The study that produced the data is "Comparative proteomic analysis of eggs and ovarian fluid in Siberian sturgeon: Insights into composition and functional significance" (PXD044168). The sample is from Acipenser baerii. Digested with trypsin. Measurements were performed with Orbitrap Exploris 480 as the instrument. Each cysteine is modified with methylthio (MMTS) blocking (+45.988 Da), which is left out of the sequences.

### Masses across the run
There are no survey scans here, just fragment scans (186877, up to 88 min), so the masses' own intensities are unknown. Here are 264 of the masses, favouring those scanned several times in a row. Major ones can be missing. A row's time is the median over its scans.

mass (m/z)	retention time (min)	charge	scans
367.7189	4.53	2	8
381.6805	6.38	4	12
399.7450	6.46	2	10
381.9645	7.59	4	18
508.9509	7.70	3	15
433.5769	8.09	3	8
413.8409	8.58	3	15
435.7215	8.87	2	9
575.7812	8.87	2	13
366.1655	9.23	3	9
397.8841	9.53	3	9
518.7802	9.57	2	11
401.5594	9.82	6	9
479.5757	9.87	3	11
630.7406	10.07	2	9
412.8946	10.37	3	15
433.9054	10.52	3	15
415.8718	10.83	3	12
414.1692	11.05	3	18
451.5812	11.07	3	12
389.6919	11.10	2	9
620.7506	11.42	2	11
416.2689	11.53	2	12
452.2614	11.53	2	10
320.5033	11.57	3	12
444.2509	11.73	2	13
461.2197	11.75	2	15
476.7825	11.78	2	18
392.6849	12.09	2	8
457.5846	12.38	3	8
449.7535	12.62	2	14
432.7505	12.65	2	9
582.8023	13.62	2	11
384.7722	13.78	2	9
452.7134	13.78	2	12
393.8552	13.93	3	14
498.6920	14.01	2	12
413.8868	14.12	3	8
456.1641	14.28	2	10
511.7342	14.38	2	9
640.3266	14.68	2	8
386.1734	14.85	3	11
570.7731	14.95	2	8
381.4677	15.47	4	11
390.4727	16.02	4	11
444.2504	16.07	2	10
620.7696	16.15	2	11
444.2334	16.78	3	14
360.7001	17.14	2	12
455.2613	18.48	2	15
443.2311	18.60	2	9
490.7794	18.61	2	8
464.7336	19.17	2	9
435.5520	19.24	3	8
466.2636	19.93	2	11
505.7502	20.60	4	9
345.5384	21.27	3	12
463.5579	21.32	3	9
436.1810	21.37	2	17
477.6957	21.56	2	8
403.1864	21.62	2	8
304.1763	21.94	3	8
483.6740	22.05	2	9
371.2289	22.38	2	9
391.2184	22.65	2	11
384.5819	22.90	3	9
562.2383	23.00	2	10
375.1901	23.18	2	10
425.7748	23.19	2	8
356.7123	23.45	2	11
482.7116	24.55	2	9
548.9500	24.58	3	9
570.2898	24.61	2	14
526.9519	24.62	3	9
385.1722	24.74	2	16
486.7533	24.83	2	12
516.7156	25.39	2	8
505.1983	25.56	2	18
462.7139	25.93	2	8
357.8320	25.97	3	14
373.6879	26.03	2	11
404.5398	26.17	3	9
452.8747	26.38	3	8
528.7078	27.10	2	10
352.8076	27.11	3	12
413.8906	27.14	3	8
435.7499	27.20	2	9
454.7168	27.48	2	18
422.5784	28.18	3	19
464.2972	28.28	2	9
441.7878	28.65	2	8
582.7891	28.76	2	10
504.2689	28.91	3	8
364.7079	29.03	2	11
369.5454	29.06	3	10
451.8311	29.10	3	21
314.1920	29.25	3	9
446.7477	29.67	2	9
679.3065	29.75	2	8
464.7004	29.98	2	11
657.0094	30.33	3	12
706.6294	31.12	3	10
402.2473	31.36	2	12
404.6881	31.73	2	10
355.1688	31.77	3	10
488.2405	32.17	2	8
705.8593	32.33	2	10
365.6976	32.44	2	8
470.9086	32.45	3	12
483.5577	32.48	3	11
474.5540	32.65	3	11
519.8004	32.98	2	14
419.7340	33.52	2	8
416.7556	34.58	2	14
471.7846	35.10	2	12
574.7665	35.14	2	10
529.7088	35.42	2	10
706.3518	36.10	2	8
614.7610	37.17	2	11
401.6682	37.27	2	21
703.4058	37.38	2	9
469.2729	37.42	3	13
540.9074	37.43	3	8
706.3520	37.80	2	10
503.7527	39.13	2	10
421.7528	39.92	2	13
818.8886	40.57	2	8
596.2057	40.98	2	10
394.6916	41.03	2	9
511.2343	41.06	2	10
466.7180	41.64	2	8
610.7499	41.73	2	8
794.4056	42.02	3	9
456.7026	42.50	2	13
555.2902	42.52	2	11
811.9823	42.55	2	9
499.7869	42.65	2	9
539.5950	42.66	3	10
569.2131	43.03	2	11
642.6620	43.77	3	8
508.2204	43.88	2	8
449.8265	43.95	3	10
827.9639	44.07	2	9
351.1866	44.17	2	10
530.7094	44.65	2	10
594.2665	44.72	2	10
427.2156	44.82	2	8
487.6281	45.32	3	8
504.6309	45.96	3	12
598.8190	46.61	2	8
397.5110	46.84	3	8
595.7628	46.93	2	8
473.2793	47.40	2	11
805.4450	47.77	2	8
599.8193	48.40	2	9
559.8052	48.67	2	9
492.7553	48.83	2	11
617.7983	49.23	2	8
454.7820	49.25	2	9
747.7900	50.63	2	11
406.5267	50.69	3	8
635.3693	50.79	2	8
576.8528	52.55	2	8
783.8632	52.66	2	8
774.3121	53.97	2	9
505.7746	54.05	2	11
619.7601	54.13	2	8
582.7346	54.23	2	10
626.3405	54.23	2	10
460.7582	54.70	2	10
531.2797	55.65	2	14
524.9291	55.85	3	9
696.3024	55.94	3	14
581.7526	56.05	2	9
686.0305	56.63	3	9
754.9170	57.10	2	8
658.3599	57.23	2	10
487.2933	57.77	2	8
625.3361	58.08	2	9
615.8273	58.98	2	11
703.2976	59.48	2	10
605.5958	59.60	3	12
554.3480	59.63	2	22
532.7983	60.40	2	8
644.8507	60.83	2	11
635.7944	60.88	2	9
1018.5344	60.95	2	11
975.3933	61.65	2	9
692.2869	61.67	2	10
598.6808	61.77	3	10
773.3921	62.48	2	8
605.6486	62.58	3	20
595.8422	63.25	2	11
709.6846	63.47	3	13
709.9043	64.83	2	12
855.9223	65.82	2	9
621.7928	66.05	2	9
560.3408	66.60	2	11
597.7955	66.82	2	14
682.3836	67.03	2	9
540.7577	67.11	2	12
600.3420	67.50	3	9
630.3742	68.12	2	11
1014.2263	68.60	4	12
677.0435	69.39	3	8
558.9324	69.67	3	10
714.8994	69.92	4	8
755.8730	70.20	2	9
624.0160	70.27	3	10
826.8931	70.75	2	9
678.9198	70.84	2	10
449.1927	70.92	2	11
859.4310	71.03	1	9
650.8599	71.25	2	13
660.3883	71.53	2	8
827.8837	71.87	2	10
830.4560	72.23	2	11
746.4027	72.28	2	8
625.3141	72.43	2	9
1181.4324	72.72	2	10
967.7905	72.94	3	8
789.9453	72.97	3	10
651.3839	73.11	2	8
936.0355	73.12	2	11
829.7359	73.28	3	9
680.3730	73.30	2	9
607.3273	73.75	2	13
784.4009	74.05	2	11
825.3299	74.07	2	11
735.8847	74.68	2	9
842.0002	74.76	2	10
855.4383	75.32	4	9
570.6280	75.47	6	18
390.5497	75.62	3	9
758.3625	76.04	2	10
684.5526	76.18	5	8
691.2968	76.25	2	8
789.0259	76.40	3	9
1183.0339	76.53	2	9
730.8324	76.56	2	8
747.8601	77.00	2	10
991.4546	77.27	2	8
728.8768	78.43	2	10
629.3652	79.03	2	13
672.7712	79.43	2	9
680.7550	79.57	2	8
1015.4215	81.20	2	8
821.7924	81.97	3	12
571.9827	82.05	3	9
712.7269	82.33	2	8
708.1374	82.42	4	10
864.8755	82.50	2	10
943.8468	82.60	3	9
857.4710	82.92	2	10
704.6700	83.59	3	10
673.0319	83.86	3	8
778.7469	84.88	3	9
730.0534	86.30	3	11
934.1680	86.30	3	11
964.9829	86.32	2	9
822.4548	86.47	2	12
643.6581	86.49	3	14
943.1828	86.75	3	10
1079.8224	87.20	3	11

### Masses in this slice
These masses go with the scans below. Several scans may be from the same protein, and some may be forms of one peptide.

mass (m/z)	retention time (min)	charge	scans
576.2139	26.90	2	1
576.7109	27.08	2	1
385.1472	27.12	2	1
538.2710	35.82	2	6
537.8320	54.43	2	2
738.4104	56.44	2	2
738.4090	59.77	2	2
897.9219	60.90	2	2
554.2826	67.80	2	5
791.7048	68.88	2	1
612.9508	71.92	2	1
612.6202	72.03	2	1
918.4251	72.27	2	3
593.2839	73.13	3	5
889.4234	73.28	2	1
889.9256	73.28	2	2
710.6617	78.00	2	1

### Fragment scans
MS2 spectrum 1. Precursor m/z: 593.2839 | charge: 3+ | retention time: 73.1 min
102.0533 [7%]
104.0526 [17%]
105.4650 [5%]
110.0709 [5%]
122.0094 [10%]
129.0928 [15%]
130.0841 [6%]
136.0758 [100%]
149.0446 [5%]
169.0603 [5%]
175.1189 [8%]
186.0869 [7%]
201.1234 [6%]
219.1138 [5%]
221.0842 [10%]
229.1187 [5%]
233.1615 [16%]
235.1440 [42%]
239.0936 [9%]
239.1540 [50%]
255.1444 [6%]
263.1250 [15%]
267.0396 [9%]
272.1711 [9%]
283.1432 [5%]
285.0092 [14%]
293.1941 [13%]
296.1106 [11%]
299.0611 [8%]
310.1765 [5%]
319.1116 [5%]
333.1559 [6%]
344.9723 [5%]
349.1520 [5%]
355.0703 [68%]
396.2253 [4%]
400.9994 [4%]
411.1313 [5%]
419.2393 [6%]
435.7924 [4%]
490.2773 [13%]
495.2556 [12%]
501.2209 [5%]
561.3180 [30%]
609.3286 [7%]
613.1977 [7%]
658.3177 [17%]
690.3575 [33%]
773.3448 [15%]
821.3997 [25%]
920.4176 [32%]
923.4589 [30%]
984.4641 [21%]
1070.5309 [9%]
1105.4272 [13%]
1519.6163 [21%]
Proposed peptides: {"NFAGQYLYMEAAFPR": "98%"}
Labelled peaks: y1 at 175.12; y2 at 272.17; y3 at 419.24; y4 at 490.28; y5 at 561.32; y6 at 690.36; y7 at 821.40; y8 at 984.46; b3 at 333.16; y2-NH3 at 255.14; internal GQY at 349.15; imm M at 104.05; imm Y at 136.08
Likely interfering peptide: VYFDYGQYK, 2+, precursor 591.78. Ions: y2 at 310.18; y4 at 495.26; y5 at 658.32; y6 at 773.34; y7 at 920.42

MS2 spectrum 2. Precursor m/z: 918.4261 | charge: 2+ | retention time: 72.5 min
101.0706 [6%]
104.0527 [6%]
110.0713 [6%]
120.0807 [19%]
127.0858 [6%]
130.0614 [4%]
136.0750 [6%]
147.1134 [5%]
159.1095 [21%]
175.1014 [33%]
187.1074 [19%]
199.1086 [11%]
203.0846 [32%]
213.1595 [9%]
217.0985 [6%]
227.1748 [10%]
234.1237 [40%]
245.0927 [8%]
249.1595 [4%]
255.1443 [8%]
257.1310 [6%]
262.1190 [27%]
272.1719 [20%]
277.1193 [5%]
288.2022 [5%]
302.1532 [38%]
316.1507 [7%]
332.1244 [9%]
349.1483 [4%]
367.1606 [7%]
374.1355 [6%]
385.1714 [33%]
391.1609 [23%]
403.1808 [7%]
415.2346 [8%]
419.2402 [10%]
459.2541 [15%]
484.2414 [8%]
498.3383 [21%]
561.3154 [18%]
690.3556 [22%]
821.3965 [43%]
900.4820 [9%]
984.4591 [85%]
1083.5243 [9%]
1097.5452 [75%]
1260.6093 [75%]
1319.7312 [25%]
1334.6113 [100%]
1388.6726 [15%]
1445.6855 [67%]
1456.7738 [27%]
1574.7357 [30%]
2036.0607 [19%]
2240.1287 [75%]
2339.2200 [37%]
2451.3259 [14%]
Proposed peptides: {"NFEGQYLYMEAAFPR": "99%"}
Labelled peaks: y2 at 272.17; y3 at 419.24; y5 at 561.32; y6 at 690.36; y7 at 821.40; y8 at 984.46; y9 at 1097.55; y10 at 1260.61; y11 at 1388.67; y12 at 1445.69; y13 at 1574.74; b2 at 262.12; b3 at 391.16; y2-NH3 at 255.14; b2-NH3 at 245.09; b3-NH3 at 374.14; a2 at 234.12; internal FE at 277.12; internal GQY at 349.15; imm Q at 101.07; imm M at 104.05; imm F at 120.08; imm Y at 136.08

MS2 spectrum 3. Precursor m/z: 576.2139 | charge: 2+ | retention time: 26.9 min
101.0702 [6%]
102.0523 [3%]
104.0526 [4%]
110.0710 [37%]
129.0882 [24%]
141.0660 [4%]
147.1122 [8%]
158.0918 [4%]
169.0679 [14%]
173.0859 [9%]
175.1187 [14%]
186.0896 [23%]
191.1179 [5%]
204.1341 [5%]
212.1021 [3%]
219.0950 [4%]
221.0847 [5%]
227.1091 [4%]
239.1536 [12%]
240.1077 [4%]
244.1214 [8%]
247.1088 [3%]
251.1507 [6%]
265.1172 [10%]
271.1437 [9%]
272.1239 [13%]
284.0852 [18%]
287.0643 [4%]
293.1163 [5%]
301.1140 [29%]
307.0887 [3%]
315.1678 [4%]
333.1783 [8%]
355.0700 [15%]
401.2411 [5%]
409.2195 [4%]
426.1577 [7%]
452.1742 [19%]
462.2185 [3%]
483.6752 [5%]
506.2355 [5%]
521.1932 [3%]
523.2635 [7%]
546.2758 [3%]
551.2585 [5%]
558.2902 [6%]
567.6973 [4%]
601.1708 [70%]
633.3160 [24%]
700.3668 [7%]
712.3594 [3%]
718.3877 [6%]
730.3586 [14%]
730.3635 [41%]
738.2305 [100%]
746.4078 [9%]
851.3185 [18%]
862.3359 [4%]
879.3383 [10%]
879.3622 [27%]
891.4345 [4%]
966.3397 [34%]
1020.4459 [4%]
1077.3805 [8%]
Proposed peptides: {"GQDLHCGACR": "99%"}
Labelled peaks: y1 at 175.12; y4 at 452.17; y5 at 601.17; y6 at 738.23; y7 at 851.32; y7^2 at 426.16; y8 at 966.34; y8^2 at 483.68; b2 at 186.09; b3 at 301.11; b5 at 551.26; y2-NH3 at 307.09; y9-NH3 at 1077.38; b3-NH3 at 284.09; a2 at 158.09; a5 at 523.26; precursor-NH3^2 at 567.70; internal LH at 251.15; internal HC at 287.06; imm Q at 101.07; imm H at 110.07

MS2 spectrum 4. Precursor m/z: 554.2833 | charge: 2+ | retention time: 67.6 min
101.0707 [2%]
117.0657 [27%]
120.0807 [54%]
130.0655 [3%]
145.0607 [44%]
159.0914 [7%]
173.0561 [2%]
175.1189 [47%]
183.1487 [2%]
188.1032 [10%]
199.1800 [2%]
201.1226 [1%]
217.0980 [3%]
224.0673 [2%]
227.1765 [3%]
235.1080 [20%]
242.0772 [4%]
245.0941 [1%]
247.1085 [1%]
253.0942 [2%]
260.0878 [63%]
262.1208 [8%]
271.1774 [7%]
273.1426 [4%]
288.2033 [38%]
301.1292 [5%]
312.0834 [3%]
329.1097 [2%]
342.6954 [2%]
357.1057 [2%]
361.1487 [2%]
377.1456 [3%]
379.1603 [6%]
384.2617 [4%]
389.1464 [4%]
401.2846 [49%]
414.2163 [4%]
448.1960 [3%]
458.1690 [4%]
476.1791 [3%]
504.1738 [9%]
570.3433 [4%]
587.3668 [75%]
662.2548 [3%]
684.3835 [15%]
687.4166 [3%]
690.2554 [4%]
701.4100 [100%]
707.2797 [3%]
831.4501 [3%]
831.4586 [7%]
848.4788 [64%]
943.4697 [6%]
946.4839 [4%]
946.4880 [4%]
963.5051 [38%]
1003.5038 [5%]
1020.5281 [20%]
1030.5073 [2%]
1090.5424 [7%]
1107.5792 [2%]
Proposed peptides: {"SGDFNWLLR": "99%"}
Labelled peaks: y1 at 175.12; y2 at 288.20; y3 at 401.28; y4 at 587.37; y5 at 701.41; y6 at 848.48; y7 at 963.51; y8 at 1020.53; b2 at 145.06; b3 at 260.09; b6 at 707.28; y2-NH3 at 271.18; y3-NH3 at 384.26; y4-NH3 at 570.34; y5-NH3 at 684.38; y5-NH3^2 at 342.70; y6-NH3 at 831.45; y7-NH3 at 946.48; y8-NH3 at 1003.50; b3-H2O at 242.08; b4-H2O at 389.15; b5-NH3 at 504.17; b6-NH3 at 690.26; a2 at 117.07; internal GD at 173.06; internal LL-CO at 199.18; internal LL at 227.18; internal FN at 262.12; internal NW at 301.13; internal DFN at 377.15; internal NWL at 414.22; internal FNW at 448.20; imm F at 120.08; imm W at 159.09

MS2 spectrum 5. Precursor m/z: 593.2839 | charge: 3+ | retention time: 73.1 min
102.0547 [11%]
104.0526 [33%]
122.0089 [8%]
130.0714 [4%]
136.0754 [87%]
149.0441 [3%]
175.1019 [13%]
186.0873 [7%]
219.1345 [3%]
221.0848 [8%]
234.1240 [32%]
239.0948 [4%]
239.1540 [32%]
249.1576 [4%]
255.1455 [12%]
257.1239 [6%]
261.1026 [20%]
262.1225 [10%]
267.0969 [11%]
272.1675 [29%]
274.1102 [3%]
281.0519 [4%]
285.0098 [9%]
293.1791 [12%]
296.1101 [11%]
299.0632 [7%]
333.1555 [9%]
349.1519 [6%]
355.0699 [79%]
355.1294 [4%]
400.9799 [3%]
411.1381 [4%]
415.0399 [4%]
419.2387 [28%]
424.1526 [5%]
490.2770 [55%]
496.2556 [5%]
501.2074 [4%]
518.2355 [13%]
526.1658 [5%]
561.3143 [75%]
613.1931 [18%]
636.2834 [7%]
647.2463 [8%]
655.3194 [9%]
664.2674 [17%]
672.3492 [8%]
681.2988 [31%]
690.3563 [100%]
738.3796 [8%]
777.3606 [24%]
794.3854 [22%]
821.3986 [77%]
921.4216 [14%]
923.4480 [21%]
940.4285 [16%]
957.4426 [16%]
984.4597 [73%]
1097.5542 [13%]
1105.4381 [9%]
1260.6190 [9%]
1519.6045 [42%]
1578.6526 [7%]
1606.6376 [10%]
The same precursor as scan 1 and at about the same time. Recurring here: scan 1's b3, y2, y3, y4, y5, y6, y7 and y8.
Proposed peptides: {"NFAGQYLYMEAAFPR": "99%"}
Labelled peaks: y2 at 272.17; y3 at 419.24; y4 at 490.28; y5 at 561.31; y6 at 690.36; y7 at 821.40; y8 at 984.46; y9 at 1097.55; y10 at 1260.62; b2 at 262.12; b3 at 333.16; b5 at 518.24; b6 at 681.30; b7 at 794.39; b8 at 957.44; y2-NH3 at 255.15; y6-H2O at 672.35; b5-NH3 at 501.21; b6-NH3 at 664.27; b7-NH3 at 777.36; b8-NH3 at 940.43; a2 at 234.12; internal GQ at 186.09; internal AGQ at 257.12; internal GQY at 349.15; internal YME at 424.15; imm E at 102.05; imm M at 104.05; imm Y at 136.08

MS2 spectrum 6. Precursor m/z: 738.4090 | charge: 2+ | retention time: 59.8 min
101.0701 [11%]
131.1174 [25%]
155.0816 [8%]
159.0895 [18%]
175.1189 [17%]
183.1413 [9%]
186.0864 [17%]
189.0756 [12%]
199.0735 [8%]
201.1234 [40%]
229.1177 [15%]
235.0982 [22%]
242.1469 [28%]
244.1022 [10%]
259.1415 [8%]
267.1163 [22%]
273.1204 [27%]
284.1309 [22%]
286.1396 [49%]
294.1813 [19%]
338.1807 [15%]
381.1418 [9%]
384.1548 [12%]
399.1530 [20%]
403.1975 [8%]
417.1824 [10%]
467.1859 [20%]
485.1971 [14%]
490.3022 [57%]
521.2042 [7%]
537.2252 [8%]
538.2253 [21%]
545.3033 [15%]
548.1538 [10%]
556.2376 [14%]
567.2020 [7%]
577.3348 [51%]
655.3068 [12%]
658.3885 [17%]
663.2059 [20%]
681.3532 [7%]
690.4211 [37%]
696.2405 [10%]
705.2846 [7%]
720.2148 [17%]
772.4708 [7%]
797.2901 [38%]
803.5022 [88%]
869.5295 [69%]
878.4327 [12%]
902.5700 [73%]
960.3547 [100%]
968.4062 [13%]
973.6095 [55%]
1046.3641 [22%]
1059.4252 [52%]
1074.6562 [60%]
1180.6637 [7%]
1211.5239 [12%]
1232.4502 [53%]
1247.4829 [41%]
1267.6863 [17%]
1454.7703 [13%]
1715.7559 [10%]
Proposed peptides: {"ESGQTAVLISPVFK": "99%"}
Labelled peaks: y2 at 294.18; y4 at 490.30; y5 at 577.33; y6 at 690.42; y7 at 803.50; y8 at 902.57; y9 at 973.61; y10 at 1074.66; b2-H2O at 199.07; b4-H2O at 384.15; b5-H2O at 485.20; b6-H2O at 556.24; b7-H2O at 655.31; internal SGQ at 273.12; imm Q at 101.07
Likely interfering peptide: DIGMVYTEQCDR, 2+, precursor 738.30. Ions: y1 at 175.12; b2 at 229.12; b3 at 286.14; b4 at 417.18; y4 at 567.20; y5 at 696.24; y6 at 797.29; y7 at 960.35; y8 at 1059.43; y10 at 1247.48

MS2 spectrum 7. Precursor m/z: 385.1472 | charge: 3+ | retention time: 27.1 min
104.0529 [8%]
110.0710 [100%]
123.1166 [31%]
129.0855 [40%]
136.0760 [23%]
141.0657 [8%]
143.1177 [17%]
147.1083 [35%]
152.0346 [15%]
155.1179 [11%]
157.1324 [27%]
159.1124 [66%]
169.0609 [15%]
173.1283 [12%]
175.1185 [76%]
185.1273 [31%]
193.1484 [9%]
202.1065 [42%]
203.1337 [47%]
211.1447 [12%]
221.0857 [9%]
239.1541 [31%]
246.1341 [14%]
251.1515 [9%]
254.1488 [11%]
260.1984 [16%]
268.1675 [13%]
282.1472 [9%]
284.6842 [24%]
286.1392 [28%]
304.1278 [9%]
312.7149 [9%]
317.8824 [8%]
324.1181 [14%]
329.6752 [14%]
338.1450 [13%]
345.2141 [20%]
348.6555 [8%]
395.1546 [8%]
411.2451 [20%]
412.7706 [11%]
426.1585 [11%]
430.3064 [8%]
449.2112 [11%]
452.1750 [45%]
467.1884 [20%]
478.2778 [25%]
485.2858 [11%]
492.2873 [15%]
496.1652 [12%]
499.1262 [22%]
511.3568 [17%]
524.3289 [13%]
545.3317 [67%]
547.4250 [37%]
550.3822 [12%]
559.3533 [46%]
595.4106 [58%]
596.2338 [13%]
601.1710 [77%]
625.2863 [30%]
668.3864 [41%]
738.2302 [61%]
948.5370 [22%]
Proposed peptides: {"GQDLHCGACR via the M+2 peak": "99%"}
Labelled peaks: y1 at 175.12; y2 at 324.12; y3 at 395.15; y4 at 452.18; y5 at 601.17; y6 at 738.23; y7^2 at 426.16; b2-NH3 at 169.06; imm H at 110.07

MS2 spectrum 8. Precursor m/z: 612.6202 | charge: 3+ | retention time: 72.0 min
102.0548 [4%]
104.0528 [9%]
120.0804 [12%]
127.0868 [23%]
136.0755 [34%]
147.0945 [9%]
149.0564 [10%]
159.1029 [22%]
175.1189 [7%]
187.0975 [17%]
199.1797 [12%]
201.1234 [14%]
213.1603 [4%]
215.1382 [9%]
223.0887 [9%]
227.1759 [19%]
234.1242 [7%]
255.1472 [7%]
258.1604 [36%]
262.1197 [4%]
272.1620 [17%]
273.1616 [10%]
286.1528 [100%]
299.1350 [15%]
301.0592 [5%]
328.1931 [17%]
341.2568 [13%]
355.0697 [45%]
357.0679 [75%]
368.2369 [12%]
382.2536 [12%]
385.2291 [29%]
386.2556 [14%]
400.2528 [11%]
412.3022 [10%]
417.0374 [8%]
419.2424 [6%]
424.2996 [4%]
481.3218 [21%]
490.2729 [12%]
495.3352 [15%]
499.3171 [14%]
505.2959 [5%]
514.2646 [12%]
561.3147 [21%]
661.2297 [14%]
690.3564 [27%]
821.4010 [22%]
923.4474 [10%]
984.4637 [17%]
The same neutral mass as scan 2, at another charge and at about the same time. Recurring here: scan 2's b2, y3, y5, y6, y7 and y8.
Proposed peptides: {"NFEGQYLYMEAAFPR": "99%"}
Labelled peaks: y1 at 175.12; y3 at 419.24; y4 at 490.27; y5 at 561.31; y6 at 690.36; y7 at 821.40; y8 at 984.46; b2 at 262.12; y2-NH3 at 255.15; a2 at 234.12; imm E at 102.05; imm M at 104.05; imm F at 120.08; imm Y at 136.08

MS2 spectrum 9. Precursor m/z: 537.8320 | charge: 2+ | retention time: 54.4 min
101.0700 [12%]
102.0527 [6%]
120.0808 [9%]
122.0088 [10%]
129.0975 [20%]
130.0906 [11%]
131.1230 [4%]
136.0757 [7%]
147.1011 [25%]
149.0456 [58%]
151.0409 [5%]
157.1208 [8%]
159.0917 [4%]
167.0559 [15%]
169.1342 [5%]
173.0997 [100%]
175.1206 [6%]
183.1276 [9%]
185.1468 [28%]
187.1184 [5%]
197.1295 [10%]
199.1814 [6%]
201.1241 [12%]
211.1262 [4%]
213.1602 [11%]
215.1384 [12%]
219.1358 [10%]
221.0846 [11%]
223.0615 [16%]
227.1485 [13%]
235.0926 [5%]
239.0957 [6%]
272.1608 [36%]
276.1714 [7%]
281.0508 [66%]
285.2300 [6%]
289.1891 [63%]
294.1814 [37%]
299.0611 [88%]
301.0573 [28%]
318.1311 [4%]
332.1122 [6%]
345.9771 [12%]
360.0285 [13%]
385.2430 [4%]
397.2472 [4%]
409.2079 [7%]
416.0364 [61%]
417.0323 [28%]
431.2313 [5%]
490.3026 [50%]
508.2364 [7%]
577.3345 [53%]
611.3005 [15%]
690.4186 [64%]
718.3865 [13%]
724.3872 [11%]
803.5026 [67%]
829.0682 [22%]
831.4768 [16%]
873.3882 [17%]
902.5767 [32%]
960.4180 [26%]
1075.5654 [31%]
Compared with scan 6, this peptide measures about 401.15 Da lighter. Shared peaks include scan 6's y2, y4, y5, y6, y7 and y8.
Proposed peptides: {"TAVLISPVFK": "99%"}
Labelled peaks: y2 at 294.18; y4 at 490.30; y5 at 577.33; y6 at 690.42; y7 at 803.50; y8 at 902.58; b3 at 272.16; b4 at 385.24; y2-H2O at 276.17; internal ISPV at 397.25; internal SPVF at 431.23; imm F at 120.08

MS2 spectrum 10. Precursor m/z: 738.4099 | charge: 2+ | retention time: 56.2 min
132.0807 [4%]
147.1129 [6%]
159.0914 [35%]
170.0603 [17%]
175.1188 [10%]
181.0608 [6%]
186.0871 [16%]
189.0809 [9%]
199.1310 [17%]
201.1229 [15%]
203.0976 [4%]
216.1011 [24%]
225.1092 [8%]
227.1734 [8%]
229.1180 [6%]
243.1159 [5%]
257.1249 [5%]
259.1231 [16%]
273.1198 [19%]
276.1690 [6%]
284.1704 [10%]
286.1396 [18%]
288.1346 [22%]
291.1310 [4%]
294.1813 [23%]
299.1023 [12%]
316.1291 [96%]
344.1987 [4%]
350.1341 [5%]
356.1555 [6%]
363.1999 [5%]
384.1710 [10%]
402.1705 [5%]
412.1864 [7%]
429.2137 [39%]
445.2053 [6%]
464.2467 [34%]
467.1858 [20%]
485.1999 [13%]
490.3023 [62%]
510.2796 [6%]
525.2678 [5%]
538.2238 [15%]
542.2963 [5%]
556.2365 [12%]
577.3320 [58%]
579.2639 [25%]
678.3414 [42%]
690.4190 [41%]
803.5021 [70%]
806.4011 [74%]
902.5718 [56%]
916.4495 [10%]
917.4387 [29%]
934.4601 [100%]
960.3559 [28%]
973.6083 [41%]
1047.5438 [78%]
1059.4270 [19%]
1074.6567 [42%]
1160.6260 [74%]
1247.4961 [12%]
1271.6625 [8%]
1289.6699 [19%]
The same precursor as scan 6, but 4 min earlier. The peaks in common include that scan's y2, y4, y5, y6, y7, y8, y9 and y10.
Proposed peptides: {"ESGQTAVLISPVFK": "99%"}
Labelled peaks: y1 at 147.11; y2 at 294.18; y4 at 490.30; y5 at 577.33; y6 at 690.42; y7 at 803.50; y8 at 902.57; y9 at 973.61; y10 at 1074.66; b5-H2O at 485.20; b6-H2O at 556.24; internal SGQ at 273.12; internal PVF at 344.20
Likely interfering peptide: WELLQQVDTSTR, 2+, precursor 738.38. Ions: y1 at 175.12; y2 at 276.17; b2 at 316.13; y3 at 363.20; b3 at 429.21; y4 at 464.25; b4 at 542.30; y6 at 678.34; y7 at 806.40; y8 at 934.46; y9 at 1047.54; y10 at 1160.63; y11 at 1289.67

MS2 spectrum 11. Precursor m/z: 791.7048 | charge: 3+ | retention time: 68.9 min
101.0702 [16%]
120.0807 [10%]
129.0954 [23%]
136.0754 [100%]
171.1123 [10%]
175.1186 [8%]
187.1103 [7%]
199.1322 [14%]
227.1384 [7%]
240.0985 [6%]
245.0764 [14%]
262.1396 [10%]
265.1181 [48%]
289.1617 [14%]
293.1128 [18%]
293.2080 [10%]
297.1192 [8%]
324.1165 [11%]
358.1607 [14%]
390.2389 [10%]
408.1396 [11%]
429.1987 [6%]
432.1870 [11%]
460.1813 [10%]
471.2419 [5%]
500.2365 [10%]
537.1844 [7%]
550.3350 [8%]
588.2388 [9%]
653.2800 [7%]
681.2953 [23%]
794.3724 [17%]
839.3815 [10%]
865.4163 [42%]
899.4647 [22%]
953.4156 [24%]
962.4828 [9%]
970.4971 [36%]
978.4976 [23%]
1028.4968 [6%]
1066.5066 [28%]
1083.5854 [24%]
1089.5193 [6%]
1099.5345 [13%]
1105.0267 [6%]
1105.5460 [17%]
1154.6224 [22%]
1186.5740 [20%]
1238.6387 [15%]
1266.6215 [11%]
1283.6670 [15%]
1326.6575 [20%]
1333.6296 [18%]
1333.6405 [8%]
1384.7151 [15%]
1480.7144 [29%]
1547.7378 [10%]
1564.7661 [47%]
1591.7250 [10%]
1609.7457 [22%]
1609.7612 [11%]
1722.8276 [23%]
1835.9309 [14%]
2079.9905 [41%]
Proposed peptides: {"YEDELIEFFSHETENVKDK via the M+1 peak": "99%"}
Labelled peaks: y2 at 262.14; y3 at 390.24; y8 at 962.48; y9 at 1099.53; y10 at 1186.57; y11 at 1333.64; y12 at 1480.71; y13 at 1609.75; y14 at 1722.83; y15 at 1835.93; y17 at 2079.99; y18^2 at 1105.03; b2 at 293.11; b3 at 408.14; b4 at 537.18; y3-NH3^2 at 187.11; y13-H2O at 1591.73; a2 at 265.12; internal DEL at 358.16; imm F at 120.08; imm Y at 136.08

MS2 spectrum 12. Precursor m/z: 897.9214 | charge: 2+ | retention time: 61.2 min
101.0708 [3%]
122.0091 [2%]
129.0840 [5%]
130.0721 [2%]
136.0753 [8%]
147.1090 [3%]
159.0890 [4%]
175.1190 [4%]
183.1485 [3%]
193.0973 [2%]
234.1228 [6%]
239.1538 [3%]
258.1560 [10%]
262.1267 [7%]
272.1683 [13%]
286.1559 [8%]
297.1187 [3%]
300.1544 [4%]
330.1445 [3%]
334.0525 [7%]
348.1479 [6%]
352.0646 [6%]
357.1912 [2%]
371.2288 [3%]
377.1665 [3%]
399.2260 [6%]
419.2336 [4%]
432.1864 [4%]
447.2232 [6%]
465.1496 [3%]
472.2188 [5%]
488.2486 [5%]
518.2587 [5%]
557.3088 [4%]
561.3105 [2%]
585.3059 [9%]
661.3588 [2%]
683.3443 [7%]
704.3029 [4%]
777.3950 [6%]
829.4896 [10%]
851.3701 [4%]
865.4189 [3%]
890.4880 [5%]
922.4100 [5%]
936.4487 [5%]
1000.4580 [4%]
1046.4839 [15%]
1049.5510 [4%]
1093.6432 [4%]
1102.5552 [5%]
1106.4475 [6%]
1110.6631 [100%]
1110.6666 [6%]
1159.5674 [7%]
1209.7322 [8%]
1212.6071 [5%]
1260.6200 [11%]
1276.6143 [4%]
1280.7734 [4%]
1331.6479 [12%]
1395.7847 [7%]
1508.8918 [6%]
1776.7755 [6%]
Proposed peptides: {"NFAGQYLYM[Oxidation]EAAFPR via the M+1 peak": "55%"}
Labelled peaks: y1 at 175.12; y2 at 272.17; y3 at 419.23; y5 at 561.31; y8 at 1000.46; y10 at 1276.61; y8-CH4SO at 936.45; y10-CH4SO at 1212.61; a2 at 234.12; precursor-CH4SO^2 at 865.42; imm Q at 101.07; imm Y at 136.08

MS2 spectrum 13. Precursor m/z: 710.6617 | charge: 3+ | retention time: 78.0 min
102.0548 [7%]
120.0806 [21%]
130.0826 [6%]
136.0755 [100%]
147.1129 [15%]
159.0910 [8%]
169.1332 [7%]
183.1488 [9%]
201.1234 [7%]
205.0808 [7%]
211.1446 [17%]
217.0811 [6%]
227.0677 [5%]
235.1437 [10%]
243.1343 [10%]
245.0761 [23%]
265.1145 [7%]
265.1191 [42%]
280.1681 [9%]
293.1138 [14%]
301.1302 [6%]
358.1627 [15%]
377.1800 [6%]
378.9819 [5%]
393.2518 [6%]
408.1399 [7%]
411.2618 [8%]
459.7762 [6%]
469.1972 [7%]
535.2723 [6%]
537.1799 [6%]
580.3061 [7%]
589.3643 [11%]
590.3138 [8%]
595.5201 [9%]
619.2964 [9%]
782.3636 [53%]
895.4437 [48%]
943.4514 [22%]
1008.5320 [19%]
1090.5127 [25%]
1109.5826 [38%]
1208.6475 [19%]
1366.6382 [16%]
Proposed peptides: {"YEDELIEFFSHETENVK via the M+1 peak": "99%"}
Labelled peaks: y1 at 147.11; y5 at 590.31; y8 at 943.45; y9 at 1090.51; y10^2 at 619.30; y11 at 1366.64; b2 at 293.11; b3 at 408.14; b4 at 537.18; a2 at 265.12; internal ED-CO at 217.08; internal ED-H2O at 227.07; internal EL at 243.13; internal ED at 245.08; internal DEL at 358.16; imm E at 102.05; imm F at 120.08; imm Y at 136.08

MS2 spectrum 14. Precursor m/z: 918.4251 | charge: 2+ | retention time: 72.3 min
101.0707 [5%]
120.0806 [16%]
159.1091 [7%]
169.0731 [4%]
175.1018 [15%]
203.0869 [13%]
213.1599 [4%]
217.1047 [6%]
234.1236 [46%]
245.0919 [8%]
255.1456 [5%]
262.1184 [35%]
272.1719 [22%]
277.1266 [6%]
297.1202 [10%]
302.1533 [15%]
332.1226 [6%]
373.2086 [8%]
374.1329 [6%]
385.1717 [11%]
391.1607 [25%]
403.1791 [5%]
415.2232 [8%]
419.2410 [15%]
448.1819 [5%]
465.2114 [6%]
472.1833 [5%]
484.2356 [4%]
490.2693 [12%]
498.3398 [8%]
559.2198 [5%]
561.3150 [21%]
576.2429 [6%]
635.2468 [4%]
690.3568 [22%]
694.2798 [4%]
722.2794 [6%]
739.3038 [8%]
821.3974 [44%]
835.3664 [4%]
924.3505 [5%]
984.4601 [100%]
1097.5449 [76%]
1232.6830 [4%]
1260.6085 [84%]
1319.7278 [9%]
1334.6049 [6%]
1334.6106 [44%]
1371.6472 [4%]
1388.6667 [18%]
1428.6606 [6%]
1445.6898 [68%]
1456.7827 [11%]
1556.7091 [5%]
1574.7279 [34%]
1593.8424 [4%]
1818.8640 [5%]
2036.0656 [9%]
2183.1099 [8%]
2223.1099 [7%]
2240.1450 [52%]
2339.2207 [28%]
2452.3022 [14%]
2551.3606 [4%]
Same precursor as scan 2 and at about the same time. The peaks in common include that scan's y6, y7, y8, y9, y10, y11, y12 and y13.
Proposed peptides: {"NFEGQYLYMEAAFPR": "99%"}
Labelled peaks: y2 at 272.17; y3 at 419.24; y5 at 561.32; y6 at 690.36; y7 at 821.40; y8 at 984.46; y9 at 1097.54; y10 at 1260.61; y11 at 1388.67; y12 at 1445.69; y13 at 1574.73; b2 at 262.12; b3 at 391.16; b4 at 448.18; b5 at 576.24; b6 at 739.30; y2-NH3 at 255.15; y11-NH3 at 1371.65; y12-NH3 at 1428.66; y13-H2O at 1556.71; b2-NH3 at 245.09; b3-NH3 at 374.13; b5-NH3 at 559.22; b6-NH3 at 722.28; b7-NH3 at 835.37; a2 at 234.12; imm Q at 101.07; imm F at 120.08

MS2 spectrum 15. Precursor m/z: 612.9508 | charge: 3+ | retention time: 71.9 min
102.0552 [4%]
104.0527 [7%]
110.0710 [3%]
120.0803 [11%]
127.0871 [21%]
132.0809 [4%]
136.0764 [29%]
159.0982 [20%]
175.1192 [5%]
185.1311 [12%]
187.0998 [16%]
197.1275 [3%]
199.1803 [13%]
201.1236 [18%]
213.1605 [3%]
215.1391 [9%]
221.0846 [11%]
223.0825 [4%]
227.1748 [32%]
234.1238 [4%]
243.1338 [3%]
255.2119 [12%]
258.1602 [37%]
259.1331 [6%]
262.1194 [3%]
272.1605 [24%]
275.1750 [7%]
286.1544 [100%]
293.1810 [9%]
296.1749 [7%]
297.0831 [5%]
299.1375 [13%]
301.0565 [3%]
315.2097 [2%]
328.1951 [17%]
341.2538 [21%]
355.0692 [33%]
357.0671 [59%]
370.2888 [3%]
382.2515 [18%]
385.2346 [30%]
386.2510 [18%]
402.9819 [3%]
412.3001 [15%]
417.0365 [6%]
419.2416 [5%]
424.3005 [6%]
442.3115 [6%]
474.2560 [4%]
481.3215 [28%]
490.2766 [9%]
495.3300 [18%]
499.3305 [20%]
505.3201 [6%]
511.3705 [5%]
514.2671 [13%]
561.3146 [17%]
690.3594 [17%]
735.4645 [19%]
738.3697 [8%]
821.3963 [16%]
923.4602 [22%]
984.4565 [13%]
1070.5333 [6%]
Proposed peptides: {"NFEGQYLYMEAAFPR via the M+1 peak": "85%"}
Labelled peaks: y1 at 175.12; y3 at 419.24; y4 at 490.28; y5 at 561.31; y6 at 690.36; y7 at 821.40; y8 at 984.46; b2 at 262.12; a2 at 234.12; imm E at 102.06; imm M at 104.05; imm F at 120.08; imm Y at 136.08

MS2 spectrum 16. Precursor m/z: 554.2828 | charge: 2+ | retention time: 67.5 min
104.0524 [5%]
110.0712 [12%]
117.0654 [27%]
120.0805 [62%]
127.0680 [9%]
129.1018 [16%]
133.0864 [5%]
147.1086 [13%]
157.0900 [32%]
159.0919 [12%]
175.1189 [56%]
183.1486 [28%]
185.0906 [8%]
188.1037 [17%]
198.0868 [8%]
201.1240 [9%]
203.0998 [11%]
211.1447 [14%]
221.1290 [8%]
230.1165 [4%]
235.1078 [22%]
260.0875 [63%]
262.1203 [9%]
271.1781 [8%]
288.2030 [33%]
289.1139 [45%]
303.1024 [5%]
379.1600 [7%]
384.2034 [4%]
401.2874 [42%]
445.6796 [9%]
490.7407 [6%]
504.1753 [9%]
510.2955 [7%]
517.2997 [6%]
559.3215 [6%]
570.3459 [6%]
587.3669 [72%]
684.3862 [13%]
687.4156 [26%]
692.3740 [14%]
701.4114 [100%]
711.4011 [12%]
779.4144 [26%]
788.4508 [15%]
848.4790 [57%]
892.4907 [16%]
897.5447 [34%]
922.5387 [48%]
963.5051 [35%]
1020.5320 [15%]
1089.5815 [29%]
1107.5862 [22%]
The same precursor as scan 4 and at about the same time. Shared peaks include scan 4's y1, y2, y3, y4, y5, y6, y7 and y8.
Proposed peptides: {"SGDFNWLLR": "99%"}
Labelled peaks: y1 at 175.12; y2 at 288.20; y3 at 401.29; y4 at 587.37; y5 at 701.41; y6 at 848.48; y7 at 963.51; y8 at 1020.53; b3 at 260.09; y2-NH3 at 271.18; y4-NH3 at 570.35; y5-NH3 at 684.39; b5-NH3 at 504.18; a2 at 117.07; internal FN at 262.12; imm F at 120.08; imm W at 159.09

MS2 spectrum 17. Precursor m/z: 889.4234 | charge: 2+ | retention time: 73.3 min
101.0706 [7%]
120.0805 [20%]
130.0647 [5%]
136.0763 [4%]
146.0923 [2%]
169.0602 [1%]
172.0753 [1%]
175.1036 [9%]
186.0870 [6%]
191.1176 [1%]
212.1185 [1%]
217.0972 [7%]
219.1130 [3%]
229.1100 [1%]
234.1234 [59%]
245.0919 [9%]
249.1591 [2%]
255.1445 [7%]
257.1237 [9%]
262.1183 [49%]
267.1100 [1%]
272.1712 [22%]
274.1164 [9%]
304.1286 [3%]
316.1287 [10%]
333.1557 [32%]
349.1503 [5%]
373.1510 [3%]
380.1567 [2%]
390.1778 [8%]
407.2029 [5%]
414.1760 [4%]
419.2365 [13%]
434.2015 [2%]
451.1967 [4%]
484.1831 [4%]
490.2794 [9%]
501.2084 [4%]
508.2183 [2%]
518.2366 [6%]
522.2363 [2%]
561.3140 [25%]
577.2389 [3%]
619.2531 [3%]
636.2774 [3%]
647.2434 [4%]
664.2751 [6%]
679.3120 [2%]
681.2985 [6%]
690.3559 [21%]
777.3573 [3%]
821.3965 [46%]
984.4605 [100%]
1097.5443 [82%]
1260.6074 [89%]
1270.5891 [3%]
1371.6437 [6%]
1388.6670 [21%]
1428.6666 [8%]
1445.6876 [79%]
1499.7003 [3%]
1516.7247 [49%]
The same neutral mass as scan 1, at another charge and at about the same time. Recurring here: that scan's b3, y2, y3, y4, y5, y6, y7 and y8.
Proposed peptides: {"NFAGQYLYMEAAFPR": "99%"}
Labelled peaks: y2 at 272.17; y3 at 419.24; y4 at 490.28; y5 at 561.31; y6 at 690.36; y7 at 821.40; y8 at 984.46; y9 at 1097.54; y10 at 1260.61; y11 at 1388.67; y12 at 1445.69; y13 at 1516.72; b2 at 262.12; b3 at 333.16; b4 at 390.18; b5 at 518.24; b6 at 681.30; y2-NH3 at 255.14; y11-NH3 at 1371.64; y12-NH3 at 1428.67; y13-NH3 at 1499.70; b2-NH3 at 245.09; b3-NH3 at 316.13; b4-NH3 at 373.15; b5-NH3 at 501.21; b6-NH3 at 664.28; b7-NH3 at 777.36; a2 at 234.12; internal GQ at 186.09; internal FA-CO at 191.12; internal FA at 219.11; internal AGQ at 257.12; internal GQY at 349.15; imm Q at 101.07; imm F at 120.08; imm Y at 136.08

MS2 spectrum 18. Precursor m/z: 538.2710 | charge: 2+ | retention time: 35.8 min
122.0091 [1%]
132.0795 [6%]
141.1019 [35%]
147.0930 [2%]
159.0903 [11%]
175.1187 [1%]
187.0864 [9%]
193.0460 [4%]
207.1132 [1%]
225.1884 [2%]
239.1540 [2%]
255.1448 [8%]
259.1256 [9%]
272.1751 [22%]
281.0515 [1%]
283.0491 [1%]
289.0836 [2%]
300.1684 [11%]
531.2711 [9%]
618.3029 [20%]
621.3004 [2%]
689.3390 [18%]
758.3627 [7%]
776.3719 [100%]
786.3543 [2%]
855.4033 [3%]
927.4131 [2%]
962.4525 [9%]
Proposed peptides: {"LWSASGAMPR": "99%"}
Labelled peaks: y1 at 175.12; y2 at 272.18; y5 at 531.27; y6 at 618.30; y7 at 689.34; y8 at 776.37; y9 at 962.45; b2 at 300.17; y2-NH3 at 255.14; y8-H2O at 758.36; b8-H2O at 786.35; imm W at 159.09

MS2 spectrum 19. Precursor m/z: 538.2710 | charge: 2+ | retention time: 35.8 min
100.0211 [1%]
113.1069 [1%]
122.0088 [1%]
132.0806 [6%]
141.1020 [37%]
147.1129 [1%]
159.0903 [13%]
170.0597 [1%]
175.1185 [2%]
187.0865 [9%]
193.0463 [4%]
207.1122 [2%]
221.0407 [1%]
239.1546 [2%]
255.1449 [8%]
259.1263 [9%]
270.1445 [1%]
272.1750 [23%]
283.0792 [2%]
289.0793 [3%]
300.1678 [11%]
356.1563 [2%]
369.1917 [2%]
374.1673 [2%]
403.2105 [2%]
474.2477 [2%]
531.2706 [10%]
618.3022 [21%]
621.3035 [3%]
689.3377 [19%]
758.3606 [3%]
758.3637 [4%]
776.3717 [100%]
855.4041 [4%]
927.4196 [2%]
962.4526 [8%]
Same precursor as scan 18 and at about the same time. Recurring here: scan 18's b2, y1, y2, y5, y6, y7, y8 and y9.
Proposed peptides: {"LWSASGAMPR": "99%"}
Labelled peaks: y1 at 175.12; y2 at 272.18; y3 at 403.21; y4 at 474.25; y5 at 531.27; y6 at 618.30; y7 at 689.34; y8 at 776.37; y9 at 962.45; b2 at 300.17; y2-NH3 at 255.14; y8-H2O at 758.36; b3-H2O at 369.19; imm W at 159.09

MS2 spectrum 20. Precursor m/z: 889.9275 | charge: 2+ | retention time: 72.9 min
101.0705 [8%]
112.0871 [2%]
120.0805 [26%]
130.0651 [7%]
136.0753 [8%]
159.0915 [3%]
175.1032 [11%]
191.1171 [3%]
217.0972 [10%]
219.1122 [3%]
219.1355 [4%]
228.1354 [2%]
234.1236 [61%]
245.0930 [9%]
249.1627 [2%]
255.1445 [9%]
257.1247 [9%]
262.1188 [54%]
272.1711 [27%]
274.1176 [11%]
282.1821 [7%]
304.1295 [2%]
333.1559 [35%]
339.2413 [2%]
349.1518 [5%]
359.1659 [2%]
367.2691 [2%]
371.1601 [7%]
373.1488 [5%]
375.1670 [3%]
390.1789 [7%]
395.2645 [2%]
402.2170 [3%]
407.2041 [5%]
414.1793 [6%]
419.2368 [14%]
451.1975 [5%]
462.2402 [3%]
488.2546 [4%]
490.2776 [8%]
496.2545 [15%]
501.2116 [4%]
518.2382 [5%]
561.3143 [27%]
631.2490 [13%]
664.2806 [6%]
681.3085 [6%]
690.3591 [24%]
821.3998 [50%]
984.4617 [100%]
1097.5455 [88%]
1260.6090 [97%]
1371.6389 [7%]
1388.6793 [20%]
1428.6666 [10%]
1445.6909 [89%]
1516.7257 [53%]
Proposed peptides: {"NFAGQYLYMEAAFPR via the M+1 peak": "99%"}
Labelled peaks: y2 at 272.17; y3 at 419.24; y4 at 490.28; y5 at 561.31; y6 at 690.36; y7 at 821.40; y8 at 984.46; y9 at 1097.55; y10 at 1260.61; y11 at 1388.68; y12 at 1445.69; y13 at 1516.73; b2 at 262.12; b3 at 333.16; b4 at 390.18; b5 at 518.24; y2-NH3 at 255.14; y3-NH3 at 402.22; y11-NH3 at 1371.64; y12-NH3 at 1428.67; b2-NH3 at 245.09; b4-NH3 at 373.15; b5-NH3 at 501.21; a2 at 234.12; internal FA-CO at 191.12; internal FA at 219.11; internal AGQ at 257.12; internal GQY at 349.15; imm Q at 101.07; imm R-NH3 at 112.09; imm F at 120.08; imm Y at 136.08

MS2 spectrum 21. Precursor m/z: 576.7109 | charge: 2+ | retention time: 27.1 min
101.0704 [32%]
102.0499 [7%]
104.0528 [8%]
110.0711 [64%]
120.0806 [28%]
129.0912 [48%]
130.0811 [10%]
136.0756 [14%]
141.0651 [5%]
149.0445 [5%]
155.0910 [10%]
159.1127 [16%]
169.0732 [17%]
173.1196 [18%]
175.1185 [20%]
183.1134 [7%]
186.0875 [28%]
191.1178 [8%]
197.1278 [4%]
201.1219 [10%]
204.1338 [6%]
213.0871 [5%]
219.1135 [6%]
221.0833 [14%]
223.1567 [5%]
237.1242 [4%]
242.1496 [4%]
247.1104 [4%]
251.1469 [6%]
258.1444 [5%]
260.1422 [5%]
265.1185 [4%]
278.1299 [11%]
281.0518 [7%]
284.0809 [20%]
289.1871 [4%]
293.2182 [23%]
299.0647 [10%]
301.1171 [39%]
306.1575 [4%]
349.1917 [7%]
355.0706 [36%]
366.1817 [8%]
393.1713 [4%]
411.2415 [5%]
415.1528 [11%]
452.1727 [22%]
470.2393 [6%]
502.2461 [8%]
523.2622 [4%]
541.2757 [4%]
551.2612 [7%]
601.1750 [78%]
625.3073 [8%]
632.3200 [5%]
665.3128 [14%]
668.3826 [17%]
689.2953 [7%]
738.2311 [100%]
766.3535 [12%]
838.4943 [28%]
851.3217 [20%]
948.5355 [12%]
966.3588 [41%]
Proposed peptides: {"GQDLHCGACR via the M+1 peak": "90%"}
Labelled peaks: y1 at 175.12; y4 at 452.17; y5 at 601.18; y6 at 738.23; y7 at 851.32; y8 at 966.36; b2 at 186.09; b3 at 301.12; b5 at 551.26; a5 at 523.26; internal DLH at 366.18; imm Q at 101.07; imm H at 110.07

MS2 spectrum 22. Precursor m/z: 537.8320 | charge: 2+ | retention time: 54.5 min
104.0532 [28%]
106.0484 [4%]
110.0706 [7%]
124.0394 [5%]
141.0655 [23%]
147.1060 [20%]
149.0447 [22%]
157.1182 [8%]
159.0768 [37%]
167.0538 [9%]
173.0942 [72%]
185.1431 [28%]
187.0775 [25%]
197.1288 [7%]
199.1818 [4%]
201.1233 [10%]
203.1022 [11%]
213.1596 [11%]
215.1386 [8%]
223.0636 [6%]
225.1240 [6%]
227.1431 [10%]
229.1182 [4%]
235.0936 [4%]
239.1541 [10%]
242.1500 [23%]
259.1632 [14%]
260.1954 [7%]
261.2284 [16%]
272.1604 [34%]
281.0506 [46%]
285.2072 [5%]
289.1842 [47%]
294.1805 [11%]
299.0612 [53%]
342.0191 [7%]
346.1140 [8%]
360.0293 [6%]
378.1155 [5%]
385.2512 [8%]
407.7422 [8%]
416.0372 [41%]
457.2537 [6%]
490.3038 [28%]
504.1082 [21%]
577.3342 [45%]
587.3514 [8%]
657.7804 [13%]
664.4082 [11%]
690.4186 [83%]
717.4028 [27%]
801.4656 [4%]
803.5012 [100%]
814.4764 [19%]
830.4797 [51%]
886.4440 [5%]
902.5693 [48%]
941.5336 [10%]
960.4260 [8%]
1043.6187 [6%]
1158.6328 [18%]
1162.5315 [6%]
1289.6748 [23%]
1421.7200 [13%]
Same precursor as scan 9 and at about the same time. The peaks in common include that scan's b3, y2, y4, y5, y6, y7 and y8.
Proposed peptides: {"TAVLISPVFK": "99%"}
Labelled peaks: y2 at 294.18; y4 at 490.30; y5 at 577.33; y6 at 690.42; y7 at 803.50; y8 at 902.57; b2 at 173.09; b3 at 272.16; b7-H2O at 664.41

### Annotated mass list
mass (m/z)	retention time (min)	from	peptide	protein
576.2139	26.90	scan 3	GQDLHCGACR	Protein canopy-like 2 (A0A444V7F1)
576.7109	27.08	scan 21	GQDLHCGACR via the M+1 peak	Protein canopy-like 2 (A0A444V7F1)
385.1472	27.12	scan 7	GQDLHCGACR via the M+2 peak	Protein canopy-like 2 (A0A444V7F1)
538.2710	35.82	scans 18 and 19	LWSASGAMPR	MALRD1
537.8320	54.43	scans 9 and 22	TAVLISPVFK	MALRD1
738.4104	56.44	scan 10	ESGQTAVLISPVFK	MALRD1
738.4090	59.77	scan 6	ESGQTAVLISPVFK	MALRD1
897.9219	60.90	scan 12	NFAGQYLYM[Oxidation]EAAFPR via the M+1 peak (uncertain)	MALRD1, if the peptide is right
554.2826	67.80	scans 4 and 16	SGDFNWLLR	MALRD1
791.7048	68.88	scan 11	YEDELIEFFSHETENVKDK via the M+1 peak	Protein canopy-like 2 (A0A444V7F1)
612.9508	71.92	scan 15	NFEGQYLYMEAAFPR via the M+1 peak	MALRD1
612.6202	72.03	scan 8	NFEGQYLYMEAAFPR	MALRD1
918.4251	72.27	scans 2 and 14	NFEGQYLYMEAAFPR	MALRD1
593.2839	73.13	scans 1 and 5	NFAGQYLYMEAAFPR	MALRD1
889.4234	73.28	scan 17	NFAGQYLYMEAAFPR	MALRD1
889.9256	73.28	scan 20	NFAGQYLYMEAAFPR via the M+1 peak	MALRD1
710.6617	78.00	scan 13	YEDELIEFFSHETENVK via the M+1 peak	Protein canopy-like 2 (A0A444V7F1)

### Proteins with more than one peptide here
- Scans 1, 2, 4, 5, 6, 8, 9, 10, 14, 15, 16, 17, 18, 19, 20 and 22: 6 peptides of MAM and LDL-receptor class A domain-containing protein 1-like (MALRD1, A0AAD8FMQ9, Acipenser oxyrinchus). These scans cover residues 171-179, 200-228, 263-272 and 403-417 of its 571 residues. Scan 12 may belong here too.
- Scans 3, 7, 11, 13 and 21: 3 peptides of Protein canopy-like 2 (EOD39_15884, A0A444V7F1, Acipenser ruthenus). These scans cover residues 26-35 and 145-163 of its 183 residues.